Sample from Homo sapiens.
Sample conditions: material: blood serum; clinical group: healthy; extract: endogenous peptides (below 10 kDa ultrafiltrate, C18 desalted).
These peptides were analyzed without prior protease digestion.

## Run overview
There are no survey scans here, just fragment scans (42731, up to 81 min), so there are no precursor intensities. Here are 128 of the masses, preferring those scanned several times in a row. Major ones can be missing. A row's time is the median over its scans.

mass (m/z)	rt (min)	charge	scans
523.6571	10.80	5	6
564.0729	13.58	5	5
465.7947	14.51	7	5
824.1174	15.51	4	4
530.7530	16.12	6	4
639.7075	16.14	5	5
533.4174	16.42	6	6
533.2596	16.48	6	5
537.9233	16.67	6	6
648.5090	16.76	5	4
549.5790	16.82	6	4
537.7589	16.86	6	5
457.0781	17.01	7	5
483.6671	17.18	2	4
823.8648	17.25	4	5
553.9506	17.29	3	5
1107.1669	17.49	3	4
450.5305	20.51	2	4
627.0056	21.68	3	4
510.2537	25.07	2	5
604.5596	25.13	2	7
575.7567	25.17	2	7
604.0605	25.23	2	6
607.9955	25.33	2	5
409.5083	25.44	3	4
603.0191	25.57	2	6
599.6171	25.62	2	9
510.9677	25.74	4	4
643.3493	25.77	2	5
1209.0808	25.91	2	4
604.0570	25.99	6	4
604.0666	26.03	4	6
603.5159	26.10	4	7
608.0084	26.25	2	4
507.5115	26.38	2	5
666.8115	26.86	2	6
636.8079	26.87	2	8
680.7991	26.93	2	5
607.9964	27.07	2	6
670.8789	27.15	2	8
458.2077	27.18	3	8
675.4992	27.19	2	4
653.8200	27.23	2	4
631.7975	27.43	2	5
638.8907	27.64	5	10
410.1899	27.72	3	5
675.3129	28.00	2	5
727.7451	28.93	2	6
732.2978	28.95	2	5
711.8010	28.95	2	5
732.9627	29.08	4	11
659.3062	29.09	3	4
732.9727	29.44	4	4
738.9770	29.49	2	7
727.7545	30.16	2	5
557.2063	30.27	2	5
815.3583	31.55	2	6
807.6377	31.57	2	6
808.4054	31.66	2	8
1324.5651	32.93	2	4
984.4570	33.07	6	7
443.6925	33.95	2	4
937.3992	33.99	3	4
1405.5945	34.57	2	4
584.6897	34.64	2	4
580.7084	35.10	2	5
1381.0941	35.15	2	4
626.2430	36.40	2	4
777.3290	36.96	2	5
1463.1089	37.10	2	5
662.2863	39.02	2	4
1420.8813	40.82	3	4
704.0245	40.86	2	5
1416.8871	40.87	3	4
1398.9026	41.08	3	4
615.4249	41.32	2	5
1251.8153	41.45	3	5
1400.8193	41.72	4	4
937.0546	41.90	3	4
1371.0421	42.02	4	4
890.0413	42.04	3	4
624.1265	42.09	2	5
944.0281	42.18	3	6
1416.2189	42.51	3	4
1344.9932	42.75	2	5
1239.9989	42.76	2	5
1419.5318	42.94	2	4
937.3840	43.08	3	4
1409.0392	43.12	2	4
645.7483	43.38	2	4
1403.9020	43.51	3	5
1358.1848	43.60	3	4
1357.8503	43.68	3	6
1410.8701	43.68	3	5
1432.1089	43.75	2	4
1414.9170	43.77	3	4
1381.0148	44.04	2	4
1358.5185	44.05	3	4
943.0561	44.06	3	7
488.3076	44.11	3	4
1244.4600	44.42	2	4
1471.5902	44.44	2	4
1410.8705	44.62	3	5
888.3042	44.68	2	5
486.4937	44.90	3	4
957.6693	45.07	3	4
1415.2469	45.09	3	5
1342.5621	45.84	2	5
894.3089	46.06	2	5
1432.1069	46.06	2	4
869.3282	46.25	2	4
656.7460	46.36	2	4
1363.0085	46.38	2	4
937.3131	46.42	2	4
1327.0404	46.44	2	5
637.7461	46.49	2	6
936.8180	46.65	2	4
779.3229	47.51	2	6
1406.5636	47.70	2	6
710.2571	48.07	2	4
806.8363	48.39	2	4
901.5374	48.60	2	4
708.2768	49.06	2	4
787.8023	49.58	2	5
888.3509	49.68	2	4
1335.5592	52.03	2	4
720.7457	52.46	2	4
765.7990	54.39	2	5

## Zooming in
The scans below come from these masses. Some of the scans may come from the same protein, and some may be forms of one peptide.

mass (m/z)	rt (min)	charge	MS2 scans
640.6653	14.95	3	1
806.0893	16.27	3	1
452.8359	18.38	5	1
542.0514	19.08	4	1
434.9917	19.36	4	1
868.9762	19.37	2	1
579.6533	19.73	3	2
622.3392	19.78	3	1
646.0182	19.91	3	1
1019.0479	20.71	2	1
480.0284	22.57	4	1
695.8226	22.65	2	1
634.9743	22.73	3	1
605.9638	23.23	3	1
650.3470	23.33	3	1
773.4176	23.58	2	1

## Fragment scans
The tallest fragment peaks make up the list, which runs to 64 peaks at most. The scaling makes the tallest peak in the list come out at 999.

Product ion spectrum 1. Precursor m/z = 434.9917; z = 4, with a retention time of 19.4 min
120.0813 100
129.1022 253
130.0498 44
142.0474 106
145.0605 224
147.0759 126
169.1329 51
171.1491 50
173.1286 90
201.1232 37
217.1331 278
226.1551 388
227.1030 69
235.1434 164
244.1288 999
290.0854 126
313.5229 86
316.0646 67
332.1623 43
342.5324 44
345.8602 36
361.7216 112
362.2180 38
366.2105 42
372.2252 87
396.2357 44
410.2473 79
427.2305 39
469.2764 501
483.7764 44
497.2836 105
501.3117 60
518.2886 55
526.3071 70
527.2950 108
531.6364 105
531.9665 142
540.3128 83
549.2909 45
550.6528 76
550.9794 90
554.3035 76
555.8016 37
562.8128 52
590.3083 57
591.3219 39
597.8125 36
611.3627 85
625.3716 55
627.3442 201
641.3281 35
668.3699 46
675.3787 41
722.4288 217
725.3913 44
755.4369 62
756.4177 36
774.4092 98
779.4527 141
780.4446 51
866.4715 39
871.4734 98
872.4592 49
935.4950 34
Assigned peaks: 120.0813 is imm. F; 130.0498 is y1-NH3; 145.0605 is b2; 147.0759 is y1; 226.1551 is int(PK); 227.1030 is y2-NH3; 235.1434 is y4 2+; 244.1288 is y2; 332.1623 is int(PFS); 366.2105 is y10 3+; 372.2252 is y3; 410.2473 is int(GPVR); 427.2305 is y8-H2O 2+; 469.2764 is y4; 497.2836 is b5; 531.6364 is y15 3+; 531.9665 is y15 3+ iso1; 540.3128 is y5; 550.6528 is y16 3+; 555.8016 is b11 2+; 590.3083 is b12-H2O 2+; 627.3442 is y6; 641.3281 is b7; 756.4177 is y7-H2O; 774.4092 is y7; 866.4715 is b9; 871.4734 is y8
Putative IDs:
* SGPVRSGPKPFSAPKPQ: confident, 99%

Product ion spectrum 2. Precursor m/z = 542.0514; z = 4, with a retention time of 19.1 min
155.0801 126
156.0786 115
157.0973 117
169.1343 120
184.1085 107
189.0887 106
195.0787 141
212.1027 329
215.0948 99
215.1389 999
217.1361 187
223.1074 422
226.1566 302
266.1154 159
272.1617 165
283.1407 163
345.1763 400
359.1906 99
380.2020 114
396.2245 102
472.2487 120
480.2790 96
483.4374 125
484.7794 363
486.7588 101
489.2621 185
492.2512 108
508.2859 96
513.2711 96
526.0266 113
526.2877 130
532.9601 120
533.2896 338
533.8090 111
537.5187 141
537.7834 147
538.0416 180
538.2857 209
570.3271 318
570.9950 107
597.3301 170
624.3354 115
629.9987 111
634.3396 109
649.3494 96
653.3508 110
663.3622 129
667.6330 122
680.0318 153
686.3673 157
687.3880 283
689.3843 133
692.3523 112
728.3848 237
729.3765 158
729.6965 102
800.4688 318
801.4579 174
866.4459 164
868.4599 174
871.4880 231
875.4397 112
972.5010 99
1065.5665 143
Assigned peaks: 345.1763 is y3; 472.2487 is b5; 486.7588 is y9 2+; 532.9601 is y15 3+; 533.2896 is b11 2+; 537.7834 is precursor-NH3 4+; 570.3271 is y5; 597.3301 is b12 2+; 624.3354 is y6-NH3; 728.3848 is y7; 875.4397 is y8; 972.5010 is y9; 1065.5665 is b11
Putative IDs:
* KAQSGPVRSGPKPFSAPKPQT: fairly confident, 90%

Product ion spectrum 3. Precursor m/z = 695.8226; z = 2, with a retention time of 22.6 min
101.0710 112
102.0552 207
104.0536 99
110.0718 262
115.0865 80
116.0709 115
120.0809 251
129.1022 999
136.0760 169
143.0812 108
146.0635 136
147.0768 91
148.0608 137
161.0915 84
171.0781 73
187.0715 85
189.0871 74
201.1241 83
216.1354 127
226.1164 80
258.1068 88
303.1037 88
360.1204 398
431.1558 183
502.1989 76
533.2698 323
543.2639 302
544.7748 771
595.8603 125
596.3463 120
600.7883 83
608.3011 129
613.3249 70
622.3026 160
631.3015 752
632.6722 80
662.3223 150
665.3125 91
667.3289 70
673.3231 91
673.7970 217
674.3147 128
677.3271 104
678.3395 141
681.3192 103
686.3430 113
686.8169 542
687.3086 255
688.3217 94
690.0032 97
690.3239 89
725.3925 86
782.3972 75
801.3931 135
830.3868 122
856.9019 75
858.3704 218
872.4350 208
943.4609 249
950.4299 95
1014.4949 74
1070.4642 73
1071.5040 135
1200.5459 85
Assigned peaks: 102.0552 is imm. E; 104.0536 is imm. M; 115.0865 is int(AA-CO); 143.0812 is int(AA); 146.0635 is a1; 148.0608 is y1; 187.0715 is int(EG); 303.1037 is b2; 360.1204 is b3; 431.1558 is b4; 502.1989 is b5; 533.2698 is y5; 543.2639 is b10 2+; 544.7748 is y11 2+; 600.7883 is y12-NH3 2+; 622.3026 is b12 2+; 662.3223 is y6; 686.8169 is precursor-H2O 2+; 687.3086 is precursor-NH3 2+; 801.3931 is y7-NH3; 830.3868 is a8; 858.3704 is b8; 872.4350 is y8-NH3; 943.4609 is y9-NH3; 1014.4949 is y10-NH3; 1071.5040 is y11-NH3; 1200.5459 is y12-NH3
Putative IDs:
* (ac)-MEGAAAREARGTE: confident, 99%

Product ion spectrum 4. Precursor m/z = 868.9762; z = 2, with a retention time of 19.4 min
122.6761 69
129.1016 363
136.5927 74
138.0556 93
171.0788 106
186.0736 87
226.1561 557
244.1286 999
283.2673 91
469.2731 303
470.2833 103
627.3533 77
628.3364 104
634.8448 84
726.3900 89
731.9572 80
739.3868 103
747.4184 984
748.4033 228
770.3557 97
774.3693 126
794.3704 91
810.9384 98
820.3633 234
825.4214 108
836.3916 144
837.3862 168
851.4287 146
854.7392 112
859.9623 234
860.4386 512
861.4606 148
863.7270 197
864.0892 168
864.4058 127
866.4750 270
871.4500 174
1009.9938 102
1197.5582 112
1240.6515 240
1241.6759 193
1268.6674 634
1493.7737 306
Same neutral mass as scan 1, at another charge and at about the same time. Recurring here: scan 1's b9, y2, y4 and y6.
Assigned peaks: 244.1286 is y2; 469.2731 is y4; 627.3533 is y6; 634.8448 is b13 2+; 747.4184 is b15 2+; 859.9623 is precursor-H2O 2+; 866.4750 is b9; 871.4500 is y8; 1240.6515 is y12; 1268.6674 is b13
Putative IDs:
* SGPVRSGPKPFSAPKPQ: fairly confident, 90%

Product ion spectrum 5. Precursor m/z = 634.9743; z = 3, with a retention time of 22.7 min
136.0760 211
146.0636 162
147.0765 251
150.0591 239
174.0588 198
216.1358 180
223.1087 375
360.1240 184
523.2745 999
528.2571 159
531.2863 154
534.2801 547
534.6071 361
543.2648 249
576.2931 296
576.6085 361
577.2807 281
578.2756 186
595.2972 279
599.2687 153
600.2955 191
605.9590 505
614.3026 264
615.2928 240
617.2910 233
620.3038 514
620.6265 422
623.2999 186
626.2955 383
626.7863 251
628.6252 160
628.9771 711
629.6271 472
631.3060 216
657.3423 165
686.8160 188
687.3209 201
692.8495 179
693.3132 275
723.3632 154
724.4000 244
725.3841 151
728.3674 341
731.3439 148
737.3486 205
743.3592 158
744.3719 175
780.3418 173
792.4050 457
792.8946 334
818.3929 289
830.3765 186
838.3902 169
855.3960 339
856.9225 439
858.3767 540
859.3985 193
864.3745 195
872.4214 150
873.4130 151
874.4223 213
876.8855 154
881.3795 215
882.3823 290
Against scan 3, this peptide measures about 512.27 Da heavier. The peaks in common include scan 3's b3, b8 and b10 2+.
Assigned peaks: 146.0636 is a1; 174.0588 is b1; 360.1240 is b3; 523.2745 is y10 2+; 531.2863 is y5; 534.2801 is y16 3+; 543.2648 is b10 2+; 628.9771 is precursor-H2O 3+; 657.3423 is y12-NH3 2+; 686.8160 is b13 2+; 687.3209 is b13 2+ iso1; 692.8495 is y13-NH3 2+; 728.3674 is y14-NH3 2+; 737.3486 is b14 2+; 743.3592 is y7-H2O; 792.4050 is y16-NH3 2+; 818.3929 is y8; 855.3960 is b16-NH3 2+; 856.9225 is y17-NH3 2+; 858.3767 is b8
Putative IDs:
* (ac)-MEGAAAREARGTETPRAS: fairly confident, 90%

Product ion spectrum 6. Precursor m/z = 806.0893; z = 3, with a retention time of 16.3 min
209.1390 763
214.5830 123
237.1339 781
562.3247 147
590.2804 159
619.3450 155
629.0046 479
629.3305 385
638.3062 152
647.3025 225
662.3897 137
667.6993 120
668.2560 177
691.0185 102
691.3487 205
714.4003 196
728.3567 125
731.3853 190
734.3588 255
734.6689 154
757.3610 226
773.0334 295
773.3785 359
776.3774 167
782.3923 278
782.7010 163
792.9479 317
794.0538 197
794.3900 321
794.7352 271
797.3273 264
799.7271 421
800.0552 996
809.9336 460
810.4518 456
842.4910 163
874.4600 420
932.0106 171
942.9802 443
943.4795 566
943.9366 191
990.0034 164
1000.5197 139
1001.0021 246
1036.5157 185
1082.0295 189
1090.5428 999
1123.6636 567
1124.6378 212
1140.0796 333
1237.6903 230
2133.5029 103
Assigned peaks: 209.1390 is a2; 237.1339 is b2; 562.3247 is y11 2+; 590.2804 is b10 2+; 619.3450 is y12 2+; 638.3062 is b11-H2O 2+; 647.3025 is b11 2+; 714.4003 is y7; 842.4910 is y8; 932.0106 is y17 2+; 942.9802 is b17-NH3 2+; 943.4795 is b17-NH3 2+ iso1; 1123.6636 is y11; 1140.0796 is y21 2+; 1237.6903 is y12
Putative IDs:
* HVSDDMKTHKNPALKAQSGPVR: fairly confident, 90%

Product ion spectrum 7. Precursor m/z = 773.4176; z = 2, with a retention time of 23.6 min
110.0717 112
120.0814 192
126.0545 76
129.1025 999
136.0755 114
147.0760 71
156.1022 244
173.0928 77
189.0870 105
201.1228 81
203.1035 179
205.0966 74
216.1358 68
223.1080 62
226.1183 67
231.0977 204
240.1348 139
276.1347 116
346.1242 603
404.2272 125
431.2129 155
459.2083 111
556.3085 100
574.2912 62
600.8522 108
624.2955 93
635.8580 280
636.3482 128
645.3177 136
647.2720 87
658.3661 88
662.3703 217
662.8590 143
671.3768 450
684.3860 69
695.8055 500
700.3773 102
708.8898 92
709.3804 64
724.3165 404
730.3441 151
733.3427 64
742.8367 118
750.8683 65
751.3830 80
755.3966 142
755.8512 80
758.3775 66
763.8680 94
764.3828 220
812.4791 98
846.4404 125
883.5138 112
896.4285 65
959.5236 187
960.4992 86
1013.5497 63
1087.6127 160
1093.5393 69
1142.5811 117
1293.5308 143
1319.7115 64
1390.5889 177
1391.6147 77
Assigned peaks: 203.1035 is a2; 205.0966 is y1; 231.0977 is b2; 276.1347 is y2; 346.1242 is b3; 404.2272 is y3; 431.2129 is a4; 459.2083 is b4; 600.8522 is y10 2+; 635.8580 is b11 2+; 658.3661 is y11 2+; 662.3703 is b12-H2O 2+; 662.8590 is b12-NH3 2+; 671.3768 is b12 2+; 700.3773 is b6; 846.4404 is y7; 959.5236 is y8; 1013.5497 is b9; 1087.6127 is y9; 1142.5811 is b10
Putative IDs:
* TEDIKLNKAEKAW: confident, 99%

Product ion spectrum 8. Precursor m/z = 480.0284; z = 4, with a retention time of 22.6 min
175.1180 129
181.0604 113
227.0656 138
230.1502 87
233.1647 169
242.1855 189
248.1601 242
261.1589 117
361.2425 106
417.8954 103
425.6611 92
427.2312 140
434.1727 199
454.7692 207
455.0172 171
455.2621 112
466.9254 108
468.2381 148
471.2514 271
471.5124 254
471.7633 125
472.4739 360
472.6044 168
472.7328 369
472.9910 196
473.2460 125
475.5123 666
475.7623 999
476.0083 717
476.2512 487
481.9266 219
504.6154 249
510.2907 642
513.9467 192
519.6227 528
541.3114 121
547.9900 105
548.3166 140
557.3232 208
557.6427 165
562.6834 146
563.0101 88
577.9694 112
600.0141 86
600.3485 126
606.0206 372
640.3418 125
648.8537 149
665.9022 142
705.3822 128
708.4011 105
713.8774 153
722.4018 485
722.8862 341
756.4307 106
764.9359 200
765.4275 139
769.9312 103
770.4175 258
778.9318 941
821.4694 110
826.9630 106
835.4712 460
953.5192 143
Assigned peaks: 227.0656 is b2; 230.1502 is y2-H2O; 248.1601 is y2; 361.2425 is y3; 476.2512 is int(SQFL); 481.9266 is b13 3+; 519.6227 is b14 3+; 541.3114 is b10 2+; 557.3232 is b15 3+; 600.0141 is b16 3+; 600.3485 is b16 3+ iso1; 640.3418 is b12-NH3 2+; 648.8537 is b12 2+; 713.8774 is b13-NH3 2+; 769.9312 is b14-H2O 2+; 770.4175 is b14-NH3 2+; 778.9318 is b14 2+; 826.9630 is b15-NH3 2+; 835.4712 is b15 2+; 953.5192 is b9
Putative IDs:
* (pyro)-QDGGKSRLKKSQFLIKT: confident, 99%

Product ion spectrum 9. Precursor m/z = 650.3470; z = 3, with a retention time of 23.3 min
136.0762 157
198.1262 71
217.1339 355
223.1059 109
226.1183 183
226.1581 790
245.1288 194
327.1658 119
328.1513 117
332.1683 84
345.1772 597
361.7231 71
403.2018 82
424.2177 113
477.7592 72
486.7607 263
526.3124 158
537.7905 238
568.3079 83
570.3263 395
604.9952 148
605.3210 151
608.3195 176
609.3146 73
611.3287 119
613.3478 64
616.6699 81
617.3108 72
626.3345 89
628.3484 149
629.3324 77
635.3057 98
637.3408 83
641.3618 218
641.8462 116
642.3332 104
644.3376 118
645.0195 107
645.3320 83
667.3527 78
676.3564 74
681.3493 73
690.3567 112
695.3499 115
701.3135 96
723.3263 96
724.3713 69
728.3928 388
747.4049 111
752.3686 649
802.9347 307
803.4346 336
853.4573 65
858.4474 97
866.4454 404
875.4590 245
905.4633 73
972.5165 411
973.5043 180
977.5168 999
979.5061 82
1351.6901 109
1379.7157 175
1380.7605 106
Against scan 2, the neutral mass is about 216.16 Da lighter. Recurring here: that scan's y3, y5, y7, y8, y9 and y9 2+.
Assigned peaks: 217.1339 is int(PF-CO); 226.1183 is int(PQ); 245.1288 is int(PF); 327.1658 is y3-H2O; 328.1513 is y3-NH3; 345.1772 is y3; 477.7592 is y9-H2O 2+; 486.7607 is y9 2+; 537.7905 is b11 2+; 570.3263 is y5; 608.3195 is b6; 611.3287 is b12 2+; 628.3484 is int(PKPFSA); 641.3618 is y6; 644.3376 is precursor-H2O 3+; 667.3527 is a7; 681.3493 is b14-H2O 2+; 690.3567 is b14 2+; 695.3499 is b7; 724.3713 is a8; 728.3928 is y7; 752.3686 is b8; 802.9347 is b16 2+; 803.4346 is b16 2+ iso1; 858.4474 is y8-NH3; 875.4590 is y8; 972.5165 is y9; 977.5168 is b10; 1379.7157 is b14
Putative IDs:
* (pyro)-QSGPVRSGPKPFSAPKPQT: confident, 99%

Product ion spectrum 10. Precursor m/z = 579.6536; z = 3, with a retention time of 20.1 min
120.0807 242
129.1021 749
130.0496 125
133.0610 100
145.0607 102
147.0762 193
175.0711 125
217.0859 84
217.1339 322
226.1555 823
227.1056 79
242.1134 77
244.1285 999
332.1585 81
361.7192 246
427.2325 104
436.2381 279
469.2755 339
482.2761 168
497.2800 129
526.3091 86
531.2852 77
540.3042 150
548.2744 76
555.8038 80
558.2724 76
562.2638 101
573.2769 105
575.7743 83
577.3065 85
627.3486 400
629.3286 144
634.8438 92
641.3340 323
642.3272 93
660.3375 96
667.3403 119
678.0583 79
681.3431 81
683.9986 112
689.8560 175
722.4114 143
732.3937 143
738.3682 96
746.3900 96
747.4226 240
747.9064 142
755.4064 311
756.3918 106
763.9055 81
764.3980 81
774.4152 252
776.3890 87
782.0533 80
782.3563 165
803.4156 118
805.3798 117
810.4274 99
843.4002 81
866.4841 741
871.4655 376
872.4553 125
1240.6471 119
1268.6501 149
The same neutral mass as scan 4, in a different charge state. Shared peaks include scan 4's b13, b13 2+, b15 2+, y2, y4, y6, y8 and y12.
Assigned peaks: 120.0807 is imm. F; 130.0496 is y1-NH3; 145.0607 is b2; 147.0762 is y1; 226.1555 is int(PK); 227.1056 is y2-NH3; 242.1134 is b3; 244.1285 is y2; 332.1585 is int(PFS); 427.2325 is y8-H2O 2+; 436.2381 is y8 2+; 469.2755 is y4; 482.2761 is b10 2+; 497.2800 is b5; 540.3042 is y5; 555.8038 is b11 2+; 627.3486 is y6; 634.8438 is b13 2+; 641.3340 is b7; 747.4226 is b15 2+; 756.3918 is y7-H2O; 774.4152 is y7; 866.4841 is b9; 871.4655 is y8; 1240.6471 is y12; 1268.6501 is b13
Putative IDs:
* SGPVRSGPKPFSAPKPQ: confident, 99%

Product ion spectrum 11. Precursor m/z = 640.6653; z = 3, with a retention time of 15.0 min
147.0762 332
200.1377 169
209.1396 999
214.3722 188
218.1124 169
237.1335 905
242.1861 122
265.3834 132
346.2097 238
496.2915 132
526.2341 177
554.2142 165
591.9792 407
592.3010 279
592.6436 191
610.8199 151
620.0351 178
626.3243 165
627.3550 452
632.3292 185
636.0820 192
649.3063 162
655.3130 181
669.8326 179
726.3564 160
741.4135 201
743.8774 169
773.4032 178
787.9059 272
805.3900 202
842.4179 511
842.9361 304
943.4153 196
Against scan 6, the neutral mass is about 496.27 Da lighter. Recurring here: scan 6's b2. Moved by the same mass: scan 6's y8 to 346.2097 (y3 here), y12 to 741.4135 (y7 here).
Assigned peaks: 147.0762 is y1; 200.1377 is int(KA); 209.1396 is a2; 218.1124 is y2; 237.1335 is b2; 242.1861 is int(LK); 346.2097 is y3; 526.2341 is b9 2+; 554.2142 is b5; 741.4135 is y7; 787.9059 is b14 2+; 842.4179 is y15 2+; 842.9361 is b15-H2O 2+
Putative IDs:
* HVSDDMKTHKNPALKAQ: fairly confident, 90%

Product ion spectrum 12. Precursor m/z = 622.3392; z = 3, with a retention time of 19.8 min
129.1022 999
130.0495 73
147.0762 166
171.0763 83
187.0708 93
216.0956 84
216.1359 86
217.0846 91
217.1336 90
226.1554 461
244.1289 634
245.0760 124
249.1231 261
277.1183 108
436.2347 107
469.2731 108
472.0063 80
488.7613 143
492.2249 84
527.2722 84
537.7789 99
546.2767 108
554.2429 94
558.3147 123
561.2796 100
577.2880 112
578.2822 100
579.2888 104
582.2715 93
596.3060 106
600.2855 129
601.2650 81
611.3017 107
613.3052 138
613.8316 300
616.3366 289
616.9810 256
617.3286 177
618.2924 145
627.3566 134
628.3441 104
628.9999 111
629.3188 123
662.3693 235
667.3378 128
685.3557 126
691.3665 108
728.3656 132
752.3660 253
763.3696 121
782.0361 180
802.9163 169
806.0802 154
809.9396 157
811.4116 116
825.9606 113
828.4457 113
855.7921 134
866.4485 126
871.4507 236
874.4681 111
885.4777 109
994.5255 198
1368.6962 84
Compared with scan 10, the neutral mass is about 128.06 Da heavier. Recurring here: that scan's y1, y2, y4, y6, y8 and y8 2+. Moved by the same mass: scan 10's b9 to 994.5255 (b10 here).
Assigned peaks: 130.0495 is y1-NH3; 147.0762 is y1; 216.0956 is b2; 244.1289 is y2; 436.2347 is y8 2+; 469.2731 is y4; 488.7613 is b10-H2O 2+; 537.7789 is b11-NH3 2+; 616.3366 is precursor-H2O 3+; 627.3566 is y6; 628.3441 is int(PKPFSA); 752.3660 is b8-NH3; 802.9163 is b16-NH3 2+; 866.4485 is b9; 871.4507 is y8; 994.5255 is b10
Putative IDs:
* QSGPVRSGPKPFSAPKPQ: fairly confident, 90%

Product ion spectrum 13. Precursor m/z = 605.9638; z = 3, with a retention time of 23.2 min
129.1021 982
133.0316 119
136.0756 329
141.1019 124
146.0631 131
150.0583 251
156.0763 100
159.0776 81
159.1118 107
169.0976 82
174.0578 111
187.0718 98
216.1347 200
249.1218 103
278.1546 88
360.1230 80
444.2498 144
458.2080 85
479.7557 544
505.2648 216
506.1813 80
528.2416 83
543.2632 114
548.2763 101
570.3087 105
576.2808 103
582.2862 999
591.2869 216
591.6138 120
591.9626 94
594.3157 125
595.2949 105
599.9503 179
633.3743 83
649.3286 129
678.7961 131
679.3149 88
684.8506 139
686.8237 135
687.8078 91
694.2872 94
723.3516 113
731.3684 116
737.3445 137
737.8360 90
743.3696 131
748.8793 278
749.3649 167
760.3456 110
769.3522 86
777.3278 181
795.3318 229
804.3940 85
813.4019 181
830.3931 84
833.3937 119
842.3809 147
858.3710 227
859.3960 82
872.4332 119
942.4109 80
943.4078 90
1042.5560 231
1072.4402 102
Relative to scan 5, this peptide measures about 87.03 Da lighter. Recurring here: that scan's b1, b3, b8, b10 2+, b13 2+ and b14 2+. Shifted by that mass, divided by the ion's charge: that scan's y5 to 444.2498 (y4 here), y8 to 731.3684 (y7 here), y10 2+ to 479.7557 (y9 2+ here), y16 3+ to 505.2648 (y15 3+ here).
Assigned peaks: 146.0631 is a1; 174.0578 is b1; 360.1230 is b3; 444.2498 is y4; 479.7557 is y9 2+; 505.2648 is y15 3+; 543.2632 is b10 2+; 548.2763 is y16 3+; 599.9503 is precursor-H2O 3+; 649.3286 is y12-NH3 2+; 684.8506 is y13-NH3 2+; 686.8237 is b13 2+; 731.3684 is y7; 737.3445 is b14 2+; 748.8793 is y15-NH3 2+; 813.4019 is y16-NH3 2+; 858.3710 is b8
Putative IDs:
* (ac)-MEGAAAREARGTETPRA: fairly confident, 90%

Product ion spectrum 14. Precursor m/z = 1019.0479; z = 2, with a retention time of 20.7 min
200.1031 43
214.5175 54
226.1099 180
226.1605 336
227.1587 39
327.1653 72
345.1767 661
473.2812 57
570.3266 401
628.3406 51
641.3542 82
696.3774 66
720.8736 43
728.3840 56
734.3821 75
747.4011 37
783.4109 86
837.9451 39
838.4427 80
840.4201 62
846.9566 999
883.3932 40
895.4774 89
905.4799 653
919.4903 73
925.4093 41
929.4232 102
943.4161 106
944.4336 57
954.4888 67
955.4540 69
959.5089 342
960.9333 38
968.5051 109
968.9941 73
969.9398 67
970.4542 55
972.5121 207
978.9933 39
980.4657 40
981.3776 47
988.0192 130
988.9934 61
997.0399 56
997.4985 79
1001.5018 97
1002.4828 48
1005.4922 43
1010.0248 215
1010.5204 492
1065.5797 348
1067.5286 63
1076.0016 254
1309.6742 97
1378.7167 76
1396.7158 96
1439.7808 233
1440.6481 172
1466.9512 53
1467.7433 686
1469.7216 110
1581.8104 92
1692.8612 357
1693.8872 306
Compared with scan 2, the neutral mass is about 128.10 Da lighter. Shared peaks include scan 2's y3, y5, y7 and y9.
Assigned peaks: 200.1031 is b2; 327.1653 is y3-H2O; 345.1767 is y3; 473.2812 is y4; 570.3266 is y5; 628.3406 is int(PKPFSA); 641.3542 is y6; 696.3774 is b7; 728.3840 is y7; 734.3821 is b15 2+; 783.4109 is b8; 837.9451 is b17-H2O 2+; 838.4427 is b17-NH3 2+; 840.4201 is b9; 846.9566 is b17 2+; 895.4774 is b18 2+; 919.4903 is y18 2+; 954.4888 is y9-H2O; 959.5089 is b19 2+; 972.5121 is y9; 1010.0248 is precursor-H2O 2+; 1010.5204 is precursor-NH3 2+; 1065.5797 is b11; 1309.6742 is b13; 1378.7167 is b14-H2O; 1396.7158 is b14; 1467.7433 is b15
Putative IDs:
* AQSGPVRSGPKPFSAPKPQT: confident, 99%

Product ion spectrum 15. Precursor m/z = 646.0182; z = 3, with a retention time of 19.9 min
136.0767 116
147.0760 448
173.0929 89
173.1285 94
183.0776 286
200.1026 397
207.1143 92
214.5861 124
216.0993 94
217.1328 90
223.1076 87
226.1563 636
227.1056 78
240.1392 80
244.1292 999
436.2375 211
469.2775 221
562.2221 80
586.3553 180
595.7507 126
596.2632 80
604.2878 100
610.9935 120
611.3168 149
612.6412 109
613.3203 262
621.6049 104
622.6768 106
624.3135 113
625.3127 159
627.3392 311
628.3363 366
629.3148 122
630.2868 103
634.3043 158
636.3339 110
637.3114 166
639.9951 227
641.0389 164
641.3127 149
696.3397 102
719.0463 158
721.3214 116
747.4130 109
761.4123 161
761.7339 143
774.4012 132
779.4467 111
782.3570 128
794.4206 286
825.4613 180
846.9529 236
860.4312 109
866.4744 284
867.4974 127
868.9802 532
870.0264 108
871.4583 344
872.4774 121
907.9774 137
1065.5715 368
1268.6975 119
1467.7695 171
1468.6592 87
Against scan 12, this peptide measures about 71.04 Da heavier. Shared peaks include scan 12's y1, y2, y4, y8 and y8 2+. Moved by the same mass: scan 12's b10 to 1065.5715 (b11 here).
Assigned peaks: 147.0760 is y1; 183.0776 is b2-NH3; 200.1026 is b2; 216.0993 is int(QS); 226.1563 is int(PK); 227.1056 is y2-NH3; 244.1292 is y2; 436.2375 is y8 2+; 469.2775 is y4; 627.3392 is y6; 774.4012 is y7; 825.4613 is y16 2+; 846.9529 is b17 2+; 868.9802 is y17 2+; 871.4583 is y8; 1065.5715 is b11; 1467.7695 is b15
Putative IDs:
* AQSGPVRSGPKPFSAPKPQ: fairly confident, 90%

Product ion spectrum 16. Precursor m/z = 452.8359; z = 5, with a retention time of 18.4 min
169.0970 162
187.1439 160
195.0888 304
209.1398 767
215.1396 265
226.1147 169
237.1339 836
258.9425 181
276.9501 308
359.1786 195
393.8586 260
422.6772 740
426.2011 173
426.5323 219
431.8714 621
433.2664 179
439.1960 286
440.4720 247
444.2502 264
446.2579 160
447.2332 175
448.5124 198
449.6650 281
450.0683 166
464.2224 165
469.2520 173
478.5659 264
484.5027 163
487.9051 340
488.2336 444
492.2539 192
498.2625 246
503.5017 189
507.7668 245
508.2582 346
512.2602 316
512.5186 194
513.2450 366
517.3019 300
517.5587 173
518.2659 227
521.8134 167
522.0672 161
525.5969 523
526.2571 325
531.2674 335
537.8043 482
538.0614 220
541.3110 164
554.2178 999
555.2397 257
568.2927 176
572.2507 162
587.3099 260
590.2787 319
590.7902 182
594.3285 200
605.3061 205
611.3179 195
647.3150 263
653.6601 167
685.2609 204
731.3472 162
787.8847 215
Compared with scan 6, this peptide measures about 156.10 Da lighter. Shared peaks include that scan's b2, b10 2+ and b11 2+.
Assigned peaks: 209.1398 is a2; 215.1396 is y2; 237.1339 is b2; 393.8586 is b10 3+; 431.8714 is b11 3+; 439.1960 is b4; 464.2224 is b12 3+; 487.9051 is b13 3+; 525.5969 is b14 3+; 541.3110 is y11 2+; 554.2178 is b5; 568.2927 is b15 3+; 590.2787 is b10 2+; 647.3150 is b11 2+; 685.2609 is b6; 731.3472 is b13 2+; 787.8847 is b14 2+
Putative IDs:
* HVSDDMKTHKNPALKAQSGPV: confident, 99%

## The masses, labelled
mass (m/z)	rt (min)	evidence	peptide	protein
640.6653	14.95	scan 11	HVSDDMKTHKNPALKAQ	CAP1
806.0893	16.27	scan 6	HVSDDMKTHKNPALKAQSGPVR	CAP1
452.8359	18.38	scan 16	HVSDDMKTHKNPALKAQSGPV	CAP1
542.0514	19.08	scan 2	KAQSGPVRSGPKPFSAPKPQT	CAP1
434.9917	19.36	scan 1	SGPVRSGPKPFSAPKPQ	CAP1
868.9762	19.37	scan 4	SGPVRSGPKPFSAPKPQ	CAP1
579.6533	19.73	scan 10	SGPVRSGPKPFSAPKPQ	CAP1
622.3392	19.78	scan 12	QSGPVRSGPKPFSAPKPQ	CAP1
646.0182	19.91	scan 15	AQSGPVRSGPKPFSAPKPQ	CAP1
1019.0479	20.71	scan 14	AQSGPVRSGPKPFSAPKPQT	CAP1
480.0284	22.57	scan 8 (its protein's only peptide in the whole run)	(pyro)-QDGGKSRLKKSQFLIKT	F5 (rests on one peptide)
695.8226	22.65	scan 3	(ac)-MEGAAAREARGTE	GIPC3
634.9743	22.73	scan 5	(ac)-MEGAAAREARGTETPRAS	GIPC3
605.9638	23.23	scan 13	(ac)-MEGAAAREARGTETPRA	GIPC3
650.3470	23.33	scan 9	(pyro)-QSGPVRSGPKPFSAPKPQT	CAP1
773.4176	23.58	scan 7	TEDIKLNKAEKAW	EIF4G1

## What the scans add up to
- Scans 1, 2, 4, 6, 9, 10, 11, 12, 14, 15 and 16: 9 peptides of Adenylyl cyclase-associated protein 1 (CAP1, Q01518). These scans cover residues 273-307 of its 475 residues.
- Scans 3, 5 and 13: 3 peptides of PDZ domain-containing protein GIPC3 (GIPC3, Q8TF64). These scans cover residues 1-18 of its 312 residues.